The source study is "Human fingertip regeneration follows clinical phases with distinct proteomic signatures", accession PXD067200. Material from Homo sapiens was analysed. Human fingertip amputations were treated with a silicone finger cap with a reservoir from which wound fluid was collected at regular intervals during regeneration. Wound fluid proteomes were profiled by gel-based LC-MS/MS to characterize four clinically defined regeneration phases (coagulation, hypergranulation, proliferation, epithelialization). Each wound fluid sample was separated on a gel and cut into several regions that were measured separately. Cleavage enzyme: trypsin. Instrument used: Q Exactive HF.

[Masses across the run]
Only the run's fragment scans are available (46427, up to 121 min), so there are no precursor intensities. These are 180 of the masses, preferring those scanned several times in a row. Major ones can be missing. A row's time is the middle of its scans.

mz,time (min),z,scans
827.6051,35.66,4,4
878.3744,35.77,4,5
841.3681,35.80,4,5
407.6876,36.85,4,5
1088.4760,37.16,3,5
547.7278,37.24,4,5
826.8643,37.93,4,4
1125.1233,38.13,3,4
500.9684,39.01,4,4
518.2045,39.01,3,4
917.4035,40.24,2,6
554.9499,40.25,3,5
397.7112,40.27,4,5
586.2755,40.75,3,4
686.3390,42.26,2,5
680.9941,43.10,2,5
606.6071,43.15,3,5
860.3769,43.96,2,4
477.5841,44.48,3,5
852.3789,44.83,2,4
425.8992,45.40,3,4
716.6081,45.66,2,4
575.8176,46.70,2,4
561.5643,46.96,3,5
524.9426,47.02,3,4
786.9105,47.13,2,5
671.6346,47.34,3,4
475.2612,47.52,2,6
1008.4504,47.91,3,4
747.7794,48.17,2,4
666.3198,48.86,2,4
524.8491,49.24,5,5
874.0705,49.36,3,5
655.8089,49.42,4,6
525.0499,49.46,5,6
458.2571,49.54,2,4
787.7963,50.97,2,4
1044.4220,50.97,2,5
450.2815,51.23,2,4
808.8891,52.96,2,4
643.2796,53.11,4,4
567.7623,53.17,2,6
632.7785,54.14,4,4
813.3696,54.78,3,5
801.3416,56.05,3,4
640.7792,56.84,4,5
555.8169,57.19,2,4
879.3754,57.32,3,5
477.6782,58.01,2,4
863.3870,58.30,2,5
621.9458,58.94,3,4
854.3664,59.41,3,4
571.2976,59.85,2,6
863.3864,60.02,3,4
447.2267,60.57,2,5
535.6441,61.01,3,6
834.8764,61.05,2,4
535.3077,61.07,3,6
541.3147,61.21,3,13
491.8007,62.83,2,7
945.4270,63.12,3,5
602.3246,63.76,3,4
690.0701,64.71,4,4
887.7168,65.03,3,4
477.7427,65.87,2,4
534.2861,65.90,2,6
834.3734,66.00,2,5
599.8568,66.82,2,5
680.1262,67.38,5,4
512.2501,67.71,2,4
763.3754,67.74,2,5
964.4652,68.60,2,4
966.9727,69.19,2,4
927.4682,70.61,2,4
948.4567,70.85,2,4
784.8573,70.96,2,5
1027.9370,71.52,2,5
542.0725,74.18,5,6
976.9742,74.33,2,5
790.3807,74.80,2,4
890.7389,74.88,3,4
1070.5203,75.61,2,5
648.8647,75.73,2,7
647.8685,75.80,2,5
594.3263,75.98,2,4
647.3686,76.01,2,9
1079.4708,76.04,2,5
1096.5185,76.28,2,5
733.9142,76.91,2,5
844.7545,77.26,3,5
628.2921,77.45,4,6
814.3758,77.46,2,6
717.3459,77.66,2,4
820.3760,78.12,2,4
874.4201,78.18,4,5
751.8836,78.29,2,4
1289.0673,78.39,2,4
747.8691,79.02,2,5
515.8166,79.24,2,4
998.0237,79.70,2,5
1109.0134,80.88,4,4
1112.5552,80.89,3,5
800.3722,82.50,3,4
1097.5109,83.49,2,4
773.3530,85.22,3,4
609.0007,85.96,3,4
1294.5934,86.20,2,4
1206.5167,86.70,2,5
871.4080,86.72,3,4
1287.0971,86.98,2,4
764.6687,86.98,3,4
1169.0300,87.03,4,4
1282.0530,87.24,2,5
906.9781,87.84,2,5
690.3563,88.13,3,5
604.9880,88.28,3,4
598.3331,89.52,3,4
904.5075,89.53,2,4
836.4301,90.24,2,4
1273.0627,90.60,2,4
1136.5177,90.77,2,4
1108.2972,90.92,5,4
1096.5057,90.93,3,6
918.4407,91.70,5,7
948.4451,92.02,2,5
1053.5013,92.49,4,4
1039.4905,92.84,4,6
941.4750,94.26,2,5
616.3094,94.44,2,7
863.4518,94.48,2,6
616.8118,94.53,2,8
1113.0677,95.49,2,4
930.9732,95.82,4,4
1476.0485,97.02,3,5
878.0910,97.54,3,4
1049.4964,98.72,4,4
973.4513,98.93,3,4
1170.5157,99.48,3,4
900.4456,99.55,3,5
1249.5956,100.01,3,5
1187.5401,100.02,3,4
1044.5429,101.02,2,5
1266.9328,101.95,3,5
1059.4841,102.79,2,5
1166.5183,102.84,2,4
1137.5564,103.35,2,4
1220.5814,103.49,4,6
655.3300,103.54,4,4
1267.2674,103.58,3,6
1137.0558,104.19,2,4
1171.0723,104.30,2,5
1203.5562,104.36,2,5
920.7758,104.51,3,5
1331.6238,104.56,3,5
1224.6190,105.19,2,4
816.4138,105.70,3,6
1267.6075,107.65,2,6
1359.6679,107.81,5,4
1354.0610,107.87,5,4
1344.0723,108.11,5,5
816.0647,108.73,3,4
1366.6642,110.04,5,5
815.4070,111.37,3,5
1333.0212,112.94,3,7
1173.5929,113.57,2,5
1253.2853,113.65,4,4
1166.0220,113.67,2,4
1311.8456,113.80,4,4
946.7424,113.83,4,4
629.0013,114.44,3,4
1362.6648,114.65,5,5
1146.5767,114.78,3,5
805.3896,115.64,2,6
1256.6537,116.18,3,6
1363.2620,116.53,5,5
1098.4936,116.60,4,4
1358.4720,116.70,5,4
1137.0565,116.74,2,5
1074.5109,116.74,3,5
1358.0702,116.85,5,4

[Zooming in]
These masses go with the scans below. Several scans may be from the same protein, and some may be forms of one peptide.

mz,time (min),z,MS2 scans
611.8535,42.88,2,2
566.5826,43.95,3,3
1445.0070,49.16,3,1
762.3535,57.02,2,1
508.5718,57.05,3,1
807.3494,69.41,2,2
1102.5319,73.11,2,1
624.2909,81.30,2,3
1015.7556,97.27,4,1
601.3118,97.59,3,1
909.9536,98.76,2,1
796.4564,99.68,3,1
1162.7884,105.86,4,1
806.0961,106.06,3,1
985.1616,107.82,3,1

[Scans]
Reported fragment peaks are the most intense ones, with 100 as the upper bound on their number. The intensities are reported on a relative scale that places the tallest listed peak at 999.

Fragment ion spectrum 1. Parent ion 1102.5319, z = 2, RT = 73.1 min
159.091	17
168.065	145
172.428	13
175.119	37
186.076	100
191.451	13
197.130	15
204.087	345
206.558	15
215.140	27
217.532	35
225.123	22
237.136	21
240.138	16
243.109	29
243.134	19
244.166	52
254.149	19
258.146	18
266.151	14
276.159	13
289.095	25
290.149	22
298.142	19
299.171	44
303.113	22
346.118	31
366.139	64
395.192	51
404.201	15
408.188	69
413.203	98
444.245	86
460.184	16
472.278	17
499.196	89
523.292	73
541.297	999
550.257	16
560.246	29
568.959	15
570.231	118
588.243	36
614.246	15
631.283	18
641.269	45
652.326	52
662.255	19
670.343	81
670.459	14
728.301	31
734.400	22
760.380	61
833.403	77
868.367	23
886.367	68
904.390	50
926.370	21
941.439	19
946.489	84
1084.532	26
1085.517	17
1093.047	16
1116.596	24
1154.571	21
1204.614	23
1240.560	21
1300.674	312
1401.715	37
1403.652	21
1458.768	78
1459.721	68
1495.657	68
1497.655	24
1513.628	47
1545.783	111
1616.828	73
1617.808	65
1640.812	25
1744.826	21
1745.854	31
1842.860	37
Peptide matches:
* ELGC(+57.02)GAASGTPSGILYEPPAEK [99%]
From: CD5 antigen-like (CD5L, O43866)
Fragment matches: y5 = 541.30, y12 = 1300.67, b6-H2O = 570.23, y15 = 1545.78, b5-H2O = 499.20, y4 = 444.25, y8 = 946.49, y6 = 670.34, y14 = 1458.77, y7 = 833.40, y5-H2O = 523.29, y16 = 1616.83, b10-H2O = 886.37, y6-H2O = 652.33, EPPA internal = 395.19, b10 = 904.39, b7-H2O = 641.27, y13 = 1401.72, b6 = 588.24, GC(+57.02)GA internal = 346.12, b8-H2O = 728.30, a6 = 560.25, a2 = 215.14, C(+57.02)GA internal = 289.10, y10 = 1116.60, b2-H2O = 225.12, b14-H2O = 1240.56, PAE internal = 298.14, b2 = 243.13, y2-H2O = 258.15, b4 = 460.18, PPA internal = 266.15, y2 = 276.16

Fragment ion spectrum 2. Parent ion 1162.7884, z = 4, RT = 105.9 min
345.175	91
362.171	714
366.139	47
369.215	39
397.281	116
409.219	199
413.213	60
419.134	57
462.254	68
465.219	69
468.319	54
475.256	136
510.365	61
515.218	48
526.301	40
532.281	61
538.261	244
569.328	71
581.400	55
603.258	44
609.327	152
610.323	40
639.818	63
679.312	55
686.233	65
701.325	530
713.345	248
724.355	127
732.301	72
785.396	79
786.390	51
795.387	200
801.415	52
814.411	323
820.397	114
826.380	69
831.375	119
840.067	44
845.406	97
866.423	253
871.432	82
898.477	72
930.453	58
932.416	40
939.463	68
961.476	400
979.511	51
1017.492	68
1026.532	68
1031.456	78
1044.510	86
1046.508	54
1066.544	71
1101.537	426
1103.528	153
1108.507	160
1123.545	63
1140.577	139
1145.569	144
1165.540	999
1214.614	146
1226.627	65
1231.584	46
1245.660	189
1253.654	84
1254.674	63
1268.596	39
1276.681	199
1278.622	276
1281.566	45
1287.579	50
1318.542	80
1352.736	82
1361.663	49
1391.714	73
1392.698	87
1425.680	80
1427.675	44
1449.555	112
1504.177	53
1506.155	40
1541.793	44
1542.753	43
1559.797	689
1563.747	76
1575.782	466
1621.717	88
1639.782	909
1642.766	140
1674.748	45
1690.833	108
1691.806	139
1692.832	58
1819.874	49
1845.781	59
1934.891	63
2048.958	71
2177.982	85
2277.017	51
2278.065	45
Peptide matches: unassigned

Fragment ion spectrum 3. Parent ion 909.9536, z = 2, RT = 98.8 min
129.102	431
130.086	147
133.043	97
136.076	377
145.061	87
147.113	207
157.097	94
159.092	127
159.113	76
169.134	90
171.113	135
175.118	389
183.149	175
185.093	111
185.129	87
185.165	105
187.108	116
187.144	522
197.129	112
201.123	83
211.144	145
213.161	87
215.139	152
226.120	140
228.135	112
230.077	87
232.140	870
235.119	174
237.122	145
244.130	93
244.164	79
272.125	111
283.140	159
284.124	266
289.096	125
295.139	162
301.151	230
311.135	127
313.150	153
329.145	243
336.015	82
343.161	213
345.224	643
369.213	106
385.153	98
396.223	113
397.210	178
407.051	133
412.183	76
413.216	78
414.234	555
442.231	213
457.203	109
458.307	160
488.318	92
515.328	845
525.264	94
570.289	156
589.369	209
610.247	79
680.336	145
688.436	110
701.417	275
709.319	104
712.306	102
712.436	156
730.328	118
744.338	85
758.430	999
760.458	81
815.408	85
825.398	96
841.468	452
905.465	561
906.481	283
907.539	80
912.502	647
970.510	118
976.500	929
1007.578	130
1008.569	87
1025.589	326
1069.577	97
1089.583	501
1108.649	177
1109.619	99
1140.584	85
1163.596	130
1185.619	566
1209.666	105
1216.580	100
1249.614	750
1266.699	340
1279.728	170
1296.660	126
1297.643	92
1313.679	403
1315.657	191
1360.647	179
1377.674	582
Peptide matches:
* LGN(+0.98)GVQC(+57.02)LAM(+15.99)GWGLLGR [98%]
From: Neutrophil elastase (ELANE, P08246)
Fragment matches: y7 = 758.43, y9 = 976.50, y2 = 232.14, y5 = 515.33, y11 = 1249.61, y9-CH4SO = 912.50, y3 = 345.22, y12 = 1377.67, y11-CH4SO = 1185.62, y8 = 905.47, a5 = 414.23, y10 = 1089.58, y8-CH4SO = 841.47, y12-CH4SO = 1313.68, y1 = 175.12, y10-CH4SO = 1025.59, GN(+0.98)GV internal = 329.15, b5 = 442.23, b4 = 343.16, y12-NH3 = 1360.65, y4 = 458.31, b6 = 570.29, b2 = 171.11, Imm-W = 159.09, N(+0.98)GV internal = 272.13, b7-H2O = 712.31, Imm-C(cam) = 133.04, b8-H2O = 825.40, GN(+0.98)G internal = 230.08

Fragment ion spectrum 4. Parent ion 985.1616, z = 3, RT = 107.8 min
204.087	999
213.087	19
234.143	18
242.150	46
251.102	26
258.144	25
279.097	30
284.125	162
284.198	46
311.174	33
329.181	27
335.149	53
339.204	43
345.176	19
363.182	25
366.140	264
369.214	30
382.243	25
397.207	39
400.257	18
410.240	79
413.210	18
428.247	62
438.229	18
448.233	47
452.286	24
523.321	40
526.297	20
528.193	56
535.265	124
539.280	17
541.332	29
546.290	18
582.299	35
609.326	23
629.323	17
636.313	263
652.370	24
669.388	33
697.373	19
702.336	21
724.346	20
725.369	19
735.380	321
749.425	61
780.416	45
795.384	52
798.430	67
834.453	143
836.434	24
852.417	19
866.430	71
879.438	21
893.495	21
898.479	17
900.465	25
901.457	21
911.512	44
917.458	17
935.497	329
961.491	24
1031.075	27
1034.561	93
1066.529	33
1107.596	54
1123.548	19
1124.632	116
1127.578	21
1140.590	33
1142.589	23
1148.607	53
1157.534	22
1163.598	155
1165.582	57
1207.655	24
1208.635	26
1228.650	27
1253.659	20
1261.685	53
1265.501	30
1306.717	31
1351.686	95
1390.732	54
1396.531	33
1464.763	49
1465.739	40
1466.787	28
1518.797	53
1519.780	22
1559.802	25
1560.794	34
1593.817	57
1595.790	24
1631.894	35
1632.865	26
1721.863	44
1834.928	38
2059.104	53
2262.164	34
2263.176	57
Peptide matches:
* GIASVLQELNVTVVTSLC(+57.02)R plus an N-glycan near 892 Da; its composition is open, taking the precursor as the M+2 isotope peak [90%]
From: Neutrophil elastase (ELANE, P08246)
Fragment matches: ox HexNAc = 204.09, y8 = 935.50, y6 = 735.38, ox HexHexNAc = 366.14, y5 = 636.31, y7 = 834.45, y4 = 535.27, b11 = 1124.63, y9 = 1034.56, b5-H2O = 410.24, b8 = 798.43, b5 = 428.25, Y1 isotope = 2263.18, ox Hex2HexNAc = 528.19, y12 = 1390.73, b11-NH3 = 1107.60, y10 = 1148.61, Y0 = 2059.10, y2 = 335.15, y13 = 1518.80, y11 = 1261.69, y3 = 448.23, b3 = 242.15, b8-H2O = 780.42, b9 = 911.51, b6-H2O = 523.32, y14 = 1631.89, Y1 = 2262.16, b4-H2O = 311.17, b7 = 669.39, b13-H2O = 1306.72, b6 = 541.33, b4 = 329.18, b12-NH3 = 1208.64, ASV internal = 258.14, b12-H2O = 1207.66, b7-NH3 = 652.37, b9-H2O = 893.50, a5 = 400.26

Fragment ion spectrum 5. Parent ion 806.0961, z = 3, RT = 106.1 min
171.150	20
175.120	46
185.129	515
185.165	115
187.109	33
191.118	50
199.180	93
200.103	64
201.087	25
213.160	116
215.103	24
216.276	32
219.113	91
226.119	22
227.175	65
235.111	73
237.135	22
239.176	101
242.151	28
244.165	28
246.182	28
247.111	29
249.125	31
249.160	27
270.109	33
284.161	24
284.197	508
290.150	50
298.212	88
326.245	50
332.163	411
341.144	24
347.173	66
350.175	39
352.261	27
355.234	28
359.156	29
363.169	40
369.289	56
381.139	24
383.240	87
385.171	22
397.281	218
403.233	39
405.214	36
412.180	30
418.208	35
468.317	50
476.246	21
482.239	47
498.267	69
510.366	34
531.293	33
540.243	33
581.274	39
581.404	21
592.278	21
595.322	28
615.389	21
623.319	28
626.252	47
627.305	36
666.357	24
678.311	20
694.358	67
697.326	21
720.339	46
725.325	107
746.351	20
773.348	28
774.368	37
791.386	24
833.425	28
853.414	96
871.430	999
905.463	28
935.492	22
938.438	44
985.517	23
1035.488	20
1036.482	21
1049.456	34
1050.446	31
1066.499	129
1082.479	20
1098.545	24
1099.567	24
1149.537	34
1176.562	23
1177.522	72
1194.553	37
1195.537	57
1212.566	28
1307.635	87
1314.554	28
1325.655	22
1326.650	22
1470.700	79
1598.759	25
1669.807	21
Peptide matches: no reliable match

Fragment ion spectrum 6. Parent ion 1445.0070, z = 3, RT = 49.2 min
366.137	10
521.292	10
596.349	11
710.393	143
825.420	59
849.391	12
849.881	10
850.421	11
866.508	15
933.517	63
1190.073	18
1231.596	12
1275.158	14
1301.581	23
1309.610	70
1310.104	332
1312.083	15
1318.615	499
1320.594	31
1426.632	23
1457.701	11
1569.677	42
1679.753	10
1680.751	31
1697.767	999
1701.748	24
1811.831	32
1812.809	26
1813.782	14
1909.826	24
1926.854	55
Peptide matches: no reliable match

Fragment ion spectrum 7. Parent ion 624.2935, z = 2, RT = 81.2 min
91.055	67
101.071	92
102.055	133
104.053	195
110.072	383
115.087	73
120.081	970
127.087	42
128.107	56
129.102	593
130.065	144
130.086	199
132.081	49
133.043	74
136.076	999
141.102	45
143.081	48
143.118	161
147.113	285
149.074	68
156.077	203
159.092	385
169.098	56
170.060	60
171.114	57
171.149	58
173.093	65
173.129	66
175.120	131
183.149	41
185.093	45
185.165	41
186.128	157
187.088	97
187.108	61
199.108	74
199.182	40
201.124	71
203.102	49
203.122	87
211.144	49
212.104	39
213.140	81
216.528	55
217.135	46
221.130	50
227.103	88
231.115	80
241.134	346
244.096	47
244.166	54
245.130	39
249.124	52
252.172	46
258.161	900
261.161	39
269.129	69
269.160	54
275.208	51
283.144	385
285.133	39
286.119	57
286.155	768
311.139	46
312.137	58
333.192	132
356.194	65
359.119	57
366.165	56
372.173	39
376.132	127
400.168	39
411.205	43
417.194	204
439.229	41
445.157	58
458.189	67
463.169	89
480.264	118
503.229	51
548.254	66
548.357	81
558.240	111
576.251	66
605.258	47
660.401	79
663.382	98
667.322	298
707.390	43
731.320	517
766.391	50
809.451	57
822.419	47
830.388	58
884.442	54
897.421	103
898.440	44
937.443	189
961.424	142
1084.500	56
Peptide matches:
* YFDDQVFWK [99%]
From: Blood group Rh(D) polypeptide (RHD, Q02161) (or a close relative)
Fragment matches: Imm-Y = 136.08, Imm-F = 120.08, y1-H2O = 129.10, Imm-W = 159.09, a2 = 283.14, y1 = 147.11, y1-NH3 = 130.09, y7 = 937.44, y2 = 333.19, y3 = 480.26, Imm-Q = 101.07, DDQV internal = 458.19, DDQ internal = 359.12, y8 = 1084.50, y6 = 822.42, b2 = 311.14, y5 = 707.39

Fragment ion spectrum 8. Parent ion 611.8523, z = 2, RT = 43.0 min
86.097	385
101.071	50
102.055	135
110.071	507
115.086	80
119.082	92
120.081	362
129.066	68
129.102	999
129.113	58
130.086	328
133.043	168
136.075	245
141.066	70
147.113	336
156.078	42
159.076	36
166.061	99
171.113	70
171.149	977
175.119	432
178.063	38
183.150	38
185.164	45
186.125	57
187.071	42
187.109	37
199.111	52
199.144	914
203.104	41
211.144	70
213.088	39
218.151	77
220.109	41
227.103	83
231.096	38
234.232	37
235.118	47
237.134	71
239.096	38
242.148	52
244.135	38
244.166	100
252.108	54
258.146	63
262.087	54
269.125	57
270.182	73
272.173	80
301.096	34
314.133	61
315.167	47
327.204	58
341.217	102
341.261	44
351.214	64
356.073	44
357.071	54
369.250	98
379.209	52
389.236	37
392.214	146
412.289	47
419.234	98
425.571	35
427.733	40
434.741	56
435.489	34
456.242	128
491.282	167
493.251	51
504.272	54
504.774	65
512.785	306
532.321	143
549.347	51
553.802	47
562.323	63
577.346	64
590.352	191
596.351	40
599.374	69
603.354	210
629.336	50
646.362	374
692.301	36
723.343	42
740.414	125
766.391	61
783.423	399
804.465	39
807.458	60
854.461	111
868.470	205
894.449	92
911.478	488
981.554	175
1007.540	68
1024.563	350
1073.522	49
Peptide matches:
* VVLGAHNLSR(+0.98)R [90%]
From: Neutrophil elastase (ELANE, P08246)
Fragment matches: a2 = 171.15, b2 = 199.14, Imm-H = 110.07, y8 = 911.48, y1 = 175.12, y6 = 783.42, Imm-L/I = 86.10, y5 = 646.36, y9 = 1024.56, y9++ = 512.79, y6++ = 392.21, y4 = 532.32, y8++ = 456.24, y7 = 854.46, VLGA internal = 341.22, y3 = 419.23, b4 = 369.25, y8-NH3 = 894.45, VLG internal = 270.18, LG internal = 171.11, y9-NH3 = 1007.54, GA internal = 129.07, y9-NH3++ isotope = 504.77, b6 = 577.35, y10++ = 562.32, y6-NH3 = 766.39, Imm-R = 129.11, HN internal = 252.11, y9-NH3++ = 504.27, LGAH internal = 379.21, LGA internal = 242.15, a6 = 549.35, y5-NH3 = 629.34, GA-CO internal = 101.07, y10-NH3++ = 553.80, NLS internal = 315.17, y7++ = 427.73, b8 = 804.47

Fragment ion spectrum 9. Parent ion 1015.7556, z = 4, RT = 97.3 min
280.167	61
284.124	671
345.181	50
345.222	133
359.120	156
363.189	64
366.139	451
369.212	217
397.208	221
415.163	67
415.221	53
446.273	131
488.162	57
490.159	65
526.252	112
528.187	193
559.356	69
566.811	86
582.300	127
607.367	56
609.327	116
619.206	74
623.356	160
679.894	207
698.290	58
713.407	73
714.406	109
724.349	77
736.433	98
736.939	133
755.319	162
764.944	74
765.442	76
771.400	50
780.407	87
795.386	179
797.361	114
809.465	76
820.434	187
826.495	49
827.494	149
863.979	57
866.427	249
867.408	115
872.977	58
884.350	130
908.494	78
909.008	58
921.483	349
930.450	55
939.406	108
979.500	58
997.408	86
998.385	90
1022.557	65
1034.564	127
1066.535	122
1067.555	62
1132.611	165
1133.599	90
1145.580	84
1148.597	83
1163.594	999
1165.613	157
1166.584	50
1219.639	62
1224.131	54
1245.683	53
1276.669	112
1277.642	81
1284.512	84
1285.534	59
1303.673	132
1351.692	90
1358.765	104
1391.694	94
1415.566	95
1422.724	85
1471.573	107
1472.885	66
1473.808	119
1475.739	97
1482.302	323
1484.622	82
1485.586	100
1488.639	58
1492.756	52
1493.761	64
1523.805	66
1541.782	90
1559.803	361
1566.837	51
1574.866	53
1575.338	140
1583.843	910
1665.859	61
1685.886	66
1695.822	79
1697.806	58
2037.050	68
Peptide matches: unassigned

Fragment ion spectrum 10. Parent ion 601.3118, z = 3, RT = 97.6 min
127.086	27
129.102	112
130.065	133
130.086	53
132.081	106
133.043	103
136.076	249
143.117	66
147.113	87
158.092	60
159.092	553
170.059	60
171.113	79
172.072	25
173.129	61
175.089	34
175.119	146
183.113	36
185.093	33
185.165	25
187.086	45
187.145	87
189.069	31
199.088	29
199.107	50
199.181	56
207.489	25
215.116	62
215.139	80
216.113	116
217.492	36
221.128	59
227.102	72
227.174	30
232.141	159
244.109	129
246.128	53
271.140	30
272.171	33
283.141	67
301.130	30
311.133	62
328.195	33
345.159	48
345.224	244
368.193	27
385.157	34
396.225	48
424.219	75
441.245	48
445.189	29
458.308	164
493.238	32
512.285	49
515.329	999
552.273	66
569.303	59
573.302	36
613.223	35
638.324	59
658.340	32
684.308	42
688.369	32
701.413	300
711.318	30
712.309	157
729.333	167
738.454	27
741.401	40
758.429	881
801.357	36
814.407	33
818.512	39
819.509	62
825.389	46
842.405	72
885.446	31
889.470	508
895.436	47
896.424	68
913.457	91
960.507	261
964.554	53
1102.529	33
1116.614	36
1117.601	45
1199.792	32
Relative to scan 3, the neutral mass is about 16.98 Da lighter. Recurring here: that scan's b2, y1, y2, y3, y4, y5 and y7.
Peptide matches:
* LGNGVQC(+57.02)LAMGWGLLGR [99%]
From: Neutrophil elastase (ELANE, P08246)
Fragment matches: y5 = 515.33, y7 = 758.43, Imm-W = 159.09, y8 = 889.47, y6 = 701.41, y9 = 960.51, y3 = 345.22, b7 = 729.33, y4 = 458.31, y2 = 232.14, b7-NH3 = 712.31, y1 = 175.12, GW internal = 244.11, GW-CO internal = 216.11, Imm-C(cam) = 133.04, b9 = 913.46, b2 = 171.11, b5-NH3 = 424.22, b9-NH3 = 896.42, a2 = 143.12, b6-NH3 = 552.27, y2-NH3 = 215.12, y1-NH3 = 158.09, b6 = 569.30, LL-CO internal = 199.18, b5 = 441.25, C(+57.02)LA internal = 345.16, b9-H2O = 895.44, b8-NH3 = 825.39, y7-NH3 = 741.40, y3-NH3 = 328.20, MG internal = 189.07, NGV internal = 271.14, LL internal = 227.17, b7-H2O = 711.32, GWG internal = 301.13, GVQC(+57.02) internal = 445.19, GN internal = 172.07

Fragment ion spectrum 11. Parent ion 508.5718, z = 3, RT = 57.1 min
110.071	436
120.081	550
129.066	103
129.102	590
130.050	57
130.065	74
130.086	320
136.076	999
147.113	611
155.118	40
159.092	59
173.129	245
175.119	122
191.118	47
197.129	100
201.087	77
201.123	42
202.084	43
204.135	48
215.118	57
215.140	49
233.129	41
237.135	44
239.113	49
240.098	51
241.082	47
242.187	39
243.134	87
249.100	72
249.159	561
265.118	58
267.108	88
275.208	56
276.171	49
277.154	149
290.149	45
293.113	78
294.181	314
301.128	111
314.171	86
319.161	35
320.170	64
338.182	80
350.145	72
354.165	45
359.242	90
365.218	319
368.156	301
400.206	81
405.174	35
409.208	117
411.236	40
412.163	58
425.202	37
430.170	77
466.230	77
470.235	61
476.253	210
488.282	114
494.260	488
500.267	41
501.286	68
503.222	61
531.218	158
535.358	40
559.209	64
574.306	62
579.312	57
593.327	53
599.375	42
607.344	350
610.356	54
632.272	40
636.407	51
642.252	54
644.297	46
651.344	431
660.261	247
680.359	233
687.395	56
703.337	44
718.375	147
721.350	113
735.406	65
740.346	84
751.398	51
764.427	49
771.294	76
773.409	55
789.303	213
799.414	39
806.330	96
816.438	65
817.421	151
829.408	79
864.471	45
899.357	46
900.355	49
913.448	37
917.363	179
Peptide matches:
* TEHYEEQIEAFK [99%]
From: Complement component C9 (C9, P02748)
Fragment matches: Imm-Y = 136.08, y1 = 147.11, y1-H2O = 129.10, Imm-F = 120.08, y4 = 494.26, Imm-H = 110.07, y5 = 607.34, y1-NH3 = 130.09, y3 = 365.22, y2 = 294.18, b3 = 368.16, b5 = 660.26, b6 = 789.30, y4-H2O = 476.25, b7 = 917.36, b4 = 531.22, y2-NH3 = 277.15, y6-NH3 = 718.38, HY internal = 301.13, EH internal = 267.11, IE internal = 243.13, IEA internal = 314.17, YE internal = 293.11, EA internal = 201.09, EHY internal = 430.17, b6-H2O = 771.29, EH-H2O internal = 249.10, b3-H2O = 350.15, y6 = 735.41, a4 = 503.22, EHY-H2O internal = 412.16, YE-CO internal = 265.12, b5-H2O = 642.25, IE-CO internal = 215.14, EH-CO internal = 239.11, y2-H2O = 276.17, b7-H2O isotope = 900.36, b7-H2O = 899.36
Apparently also in the isolation window: SLHTLFGDK, 2+, precursor 509.27. Ions: b2 = 201.12, y3 = 319.16, b3 = 338.18, y4 = 466.23, y5 = 579.31, y6 = 680.36, y7 = 817.42

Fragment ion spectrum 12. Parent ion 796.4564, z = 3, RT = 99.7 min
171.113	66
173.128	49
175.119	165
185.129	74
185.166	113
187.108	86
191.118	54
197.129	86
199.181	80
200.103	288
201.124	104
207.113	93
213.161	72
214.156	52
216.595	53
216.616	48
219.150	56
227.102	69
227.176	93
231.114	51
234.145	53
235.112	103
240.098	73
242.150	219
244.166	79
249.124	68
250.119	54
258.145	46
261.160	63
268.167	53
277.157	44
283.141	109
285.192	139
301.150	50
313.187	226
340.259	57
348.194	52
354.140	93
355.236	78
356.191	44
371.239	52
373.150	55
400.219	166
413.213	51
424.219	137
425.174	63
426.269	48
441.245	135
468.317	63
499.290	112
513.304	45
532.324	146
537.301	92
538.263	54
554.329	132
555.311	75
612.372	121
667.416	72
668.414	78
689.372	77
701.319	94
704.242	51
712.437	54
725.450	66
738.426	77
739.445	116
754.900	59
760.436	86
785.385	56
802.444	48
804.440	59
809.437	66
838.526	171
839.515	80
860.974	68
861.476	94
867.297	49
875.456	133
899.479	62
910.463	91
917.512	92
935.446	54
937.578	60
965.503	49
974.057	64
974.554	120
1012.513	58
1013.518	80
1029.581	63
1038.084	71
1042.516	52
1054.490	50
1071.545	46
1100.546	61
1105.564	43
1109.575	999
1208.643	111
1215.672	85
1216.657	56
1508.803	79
Peptide matches:
* AGALQLLLVGDKVPHDLDMLLR [99%]
From: Phospholipid transfer protein (PLTP, P55058)
Fragment matches: y9 = 1109.58, b3 = 200.10, b4 = 313.19, GAL internal = 242.15, VGDK internal = 400.22, y1 = 175.12, y4 = 532.32, a4 = 285.19, b5-NH3 = 424.22, b5 = 441.25, y7 = 875.46, b6 = 554.33, y17++ isotope = 974.55, y10 = 1208.64, y15++ isotope = 861.48, y16++ = 917.51, b6-NH3 = 537.30, y6 = 760.44, y13 = 1508.80, LQL internal = 355.24, b7 = 667.42, y18++ = 1038.08, y15++ = 860.97, y17++ = 974.06, LQLL internal = 468.32, y18-NH3++ = 1029.58, y14++ = 804.44, y13++ = 754.90, y8 = 1012.51, LLL internal = 340.26, GDK internal = 301.15, ALQL internal = 426.27

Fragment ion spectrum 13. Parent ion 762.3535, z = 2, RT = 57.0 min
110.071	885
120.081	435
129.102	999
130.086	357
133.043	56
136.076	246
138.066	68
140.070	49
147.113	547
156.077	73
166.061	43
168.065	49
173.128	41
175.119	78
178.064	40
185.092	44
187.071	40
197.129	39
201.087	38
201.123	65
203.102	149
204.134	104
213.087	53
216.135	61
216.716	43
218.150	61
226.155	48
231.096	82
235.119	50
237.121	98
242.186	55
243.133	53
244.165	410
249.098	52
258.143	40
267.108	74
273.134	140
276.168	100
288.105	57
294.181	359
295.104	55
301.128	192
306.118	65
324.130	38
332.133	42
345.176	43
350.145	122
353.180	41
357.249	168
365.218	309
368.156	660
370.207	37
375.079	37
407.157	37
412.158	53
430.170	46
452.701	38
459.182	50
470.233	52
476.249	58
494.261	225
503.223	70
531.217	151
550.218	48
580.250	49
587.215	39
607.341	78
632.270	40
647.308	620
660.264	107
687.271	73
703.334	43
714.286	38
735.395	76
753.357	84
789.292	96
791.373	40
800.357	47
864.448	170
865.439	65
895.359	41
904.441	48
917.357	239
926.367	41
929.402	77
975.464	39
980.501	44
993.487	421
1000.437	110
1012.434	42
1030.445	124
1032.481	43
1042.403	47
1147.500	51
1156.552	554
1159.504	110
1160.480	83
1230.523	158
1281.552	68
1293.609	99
Same neutral mass as scan 11, in a different charge state and at about the same time. Recurring here: that scan's b6, b7, y1, y2, y3, y4, y5 and y6.
Peptide matches:
* TEHYEEQIEAFK [99%]
From: Complement component C9 (C9, P02748)
Fragment matches: y1-H2O = 129.10, Imm-H = 110.07, b3 = 368.16, y10++ = 647.31, y9 = 1156.55, y1 = 147.11, Imm-F = 120.08, y8 = 993.49, y2 = 294.18, y1-NH3 = 130.09, y3 = 365.22, Imm-Y = 136.08, b7 = 917.36, y4 = 494.26, HY internal = 301.13, y7 = 864.45, b10 = 1230.52, b4 = 531.22, a2 = 203.10, HY-CO internal = 273.13, b8 = 1030.45, b3-H2O = 350.15, b9 = 1159.50, b5 = 660.26, y2-H2O = 276.17, y10 = 1293.61, b6 = 789.29, precursor-H2O++ = 753.36, b2 = 231.10, y5 = 607.34, y6 = 735.40, EH internal = 267.11, a4 = 503.22, y4-H2O = 476.25, b2-H2O = 213.09, EHY-H2O internal = 412.16, IE internal = 243.13, EH-H2O internal = 249.10, b7++ = 459.18, b9++ = 580.25, EHY internal = 430.17, b8-H2O = 1012.43, a5 = 632.27, y8-H2O = 975.46, EA internal = 201.09

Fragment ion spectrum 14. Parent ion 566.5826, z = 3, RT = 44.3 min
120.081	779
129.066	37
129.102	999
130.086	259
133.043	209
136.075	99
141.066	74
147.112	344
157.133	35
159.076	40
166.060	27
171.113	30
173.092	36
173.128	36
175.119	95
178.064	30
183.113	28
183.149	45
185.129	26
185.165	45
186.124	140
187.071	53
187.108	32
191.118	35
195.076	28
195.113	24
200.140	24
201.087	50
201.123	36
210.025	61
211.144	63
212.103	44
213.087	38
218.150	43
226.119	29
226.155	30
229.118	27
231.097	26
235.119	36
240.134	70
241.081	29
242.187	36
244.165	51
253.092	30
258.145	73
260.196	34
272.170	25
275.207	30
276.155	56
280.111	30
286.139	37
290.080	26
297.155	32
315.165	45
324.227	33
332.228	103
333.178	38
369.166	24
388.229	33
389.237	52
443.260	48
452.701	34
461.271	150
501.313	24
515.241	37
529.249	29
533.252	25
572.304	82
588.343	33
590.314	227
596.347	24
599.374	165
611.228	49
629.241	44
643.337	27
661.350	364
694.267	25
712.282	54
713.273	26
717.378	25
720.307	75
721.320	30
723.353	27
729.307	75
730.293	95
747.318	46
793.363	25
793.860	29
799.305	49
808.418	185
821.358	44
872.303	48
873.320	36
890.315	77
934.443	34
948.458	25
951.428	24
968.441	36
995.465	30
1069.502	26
Peptide matches:
* ADMEDLM(+57.02)SSKDDVGK [15%]
* ADMED(+57.02)LMSSKDDVGK [5%]
* ADME(+57.02)DLMSSKDDVGK [5%]
* ADM(+57.02)EDLMSSKDDVGK [5%]
The doubt is over which residue is modified.
From: Myosin-10 (MYH10, P35580), if the peptide is right
Fragment matches (top candidate): y1-H2O = 129.10, y6 = 661.35, y1 = 147.11, y1-NH3 = 130.09, y2-H2O = 186.12, b2 = 187.07, a2 = 159.08, y5-H2O = 515.24, y2-NH3 = 187.11, y6-H2O = 643.34, y5 = 533.25

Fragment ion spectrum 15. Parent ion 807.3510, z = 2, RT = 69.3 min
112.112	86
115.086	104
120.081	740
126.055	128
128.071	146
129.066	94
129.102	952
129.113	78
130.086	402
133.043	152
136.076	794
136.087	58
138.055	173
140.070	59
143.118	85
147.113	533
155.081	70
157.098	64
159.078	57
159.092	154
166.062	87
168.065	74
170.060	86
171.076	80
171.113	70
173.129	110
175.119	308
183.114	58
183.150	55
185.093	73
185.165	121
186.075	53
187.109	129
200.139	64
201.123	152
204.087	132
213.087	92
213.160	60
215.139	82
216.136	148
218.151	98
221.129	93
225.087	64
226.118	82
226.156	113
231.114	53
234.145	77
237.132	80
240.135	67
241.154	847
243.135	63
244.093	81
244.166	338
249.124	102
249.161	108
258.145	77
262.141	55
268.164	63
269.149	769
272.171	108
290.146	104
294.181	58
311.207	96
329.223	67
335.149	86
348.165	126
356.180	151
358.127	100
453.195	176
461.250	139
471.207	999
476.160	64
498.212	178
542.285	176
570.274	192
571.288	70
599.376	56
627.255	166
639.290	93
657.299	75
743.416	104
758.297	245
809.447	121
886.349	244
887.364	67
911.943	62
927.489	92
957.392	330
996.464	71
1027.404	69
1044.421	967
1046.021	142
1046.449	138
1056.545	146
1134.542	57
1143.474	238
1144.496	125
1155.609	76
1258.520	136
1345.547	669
Peptide matches:
* (+26.02)-LESDVSAQMEYC(+57.02)R [90%]
From: Fibrinogen beta chain (FGB, P02675)
Fragment matches: b4 = 471.21, y8 = 1044.42, a2 = 241.15, Imm-Y = 136.08, b2 = 269.15, y11 = 1345.55, y7 = 957.39, y1 = 175.12, y5 = 758.30, y6 = 886.35, y9 = 1143.47, b5 = 570.27, y3 = 498.21, b4-H2O = 453.20, y4 = 627.26, Imm-C(cam) = 133.04, b3 = 356.18, y10 = 1258.52, VS internal = 187.11, b6-H2O = 639.29, a1 = 112.11, y2 = 335.15, Imm-R = 129.11, VSA internal = 258.15, b6 = 657.30, y8-NH3 = 1027.40, VSA-H2O internal = 240.14, SA internal = 159.08

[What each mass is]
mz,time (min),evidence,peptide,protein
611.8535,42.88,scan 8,VVLGAHNLSR(+0.98)R,ELANE
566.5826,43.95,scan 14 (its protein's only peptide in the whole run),ADMEDLM(+57.02)SSKDDVGK (only a guess),"MYH10, if the peptide is right (rests on one peptide)"
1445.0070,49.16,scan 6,unassigned,-
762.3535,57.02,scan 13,TEHYEEQIEAFK,C9
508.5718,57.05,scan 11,TEHYEEQIEAFK,C9
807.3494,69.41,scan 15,(+26.02)-LESDVSAQMEYC(+57.02)R,FGB
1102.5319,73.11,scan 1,ELGC(+57.02)GAASGTPSGILYEPPAEK,CD5L
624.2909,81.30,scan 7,YFDDQVFWK,RHD (or a close relative)
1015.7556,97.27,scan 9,unassigned,-
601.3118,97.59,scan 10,LGNGVQC(+57.02)LAMGWGLLGR,ELANE
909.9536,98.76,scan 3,LGN(+0.98)GVQC(+57.02)LAM(+15.99)GWGLLGR,ELANE
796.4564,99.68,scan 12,AGALQLLLVGDKVPHDLDMLLR,PLTP
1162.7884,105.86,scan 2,unassigned,-
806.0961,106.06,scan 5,unassigned,-
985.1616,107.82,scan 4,"GIASVLQELNVTVVTSLC(+57.02)R plus an N-glycan near 892 Da; its composition is open, taking the precursor as the M+2 isotope peak",ELANE

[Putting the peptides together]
- Scans 3, 4, 8 and 10: 3 peptides of Neutrophil elastase (ELANE, P08246). These scans cover residues 82-92, 145-161 and 164-182 of its 267 residues.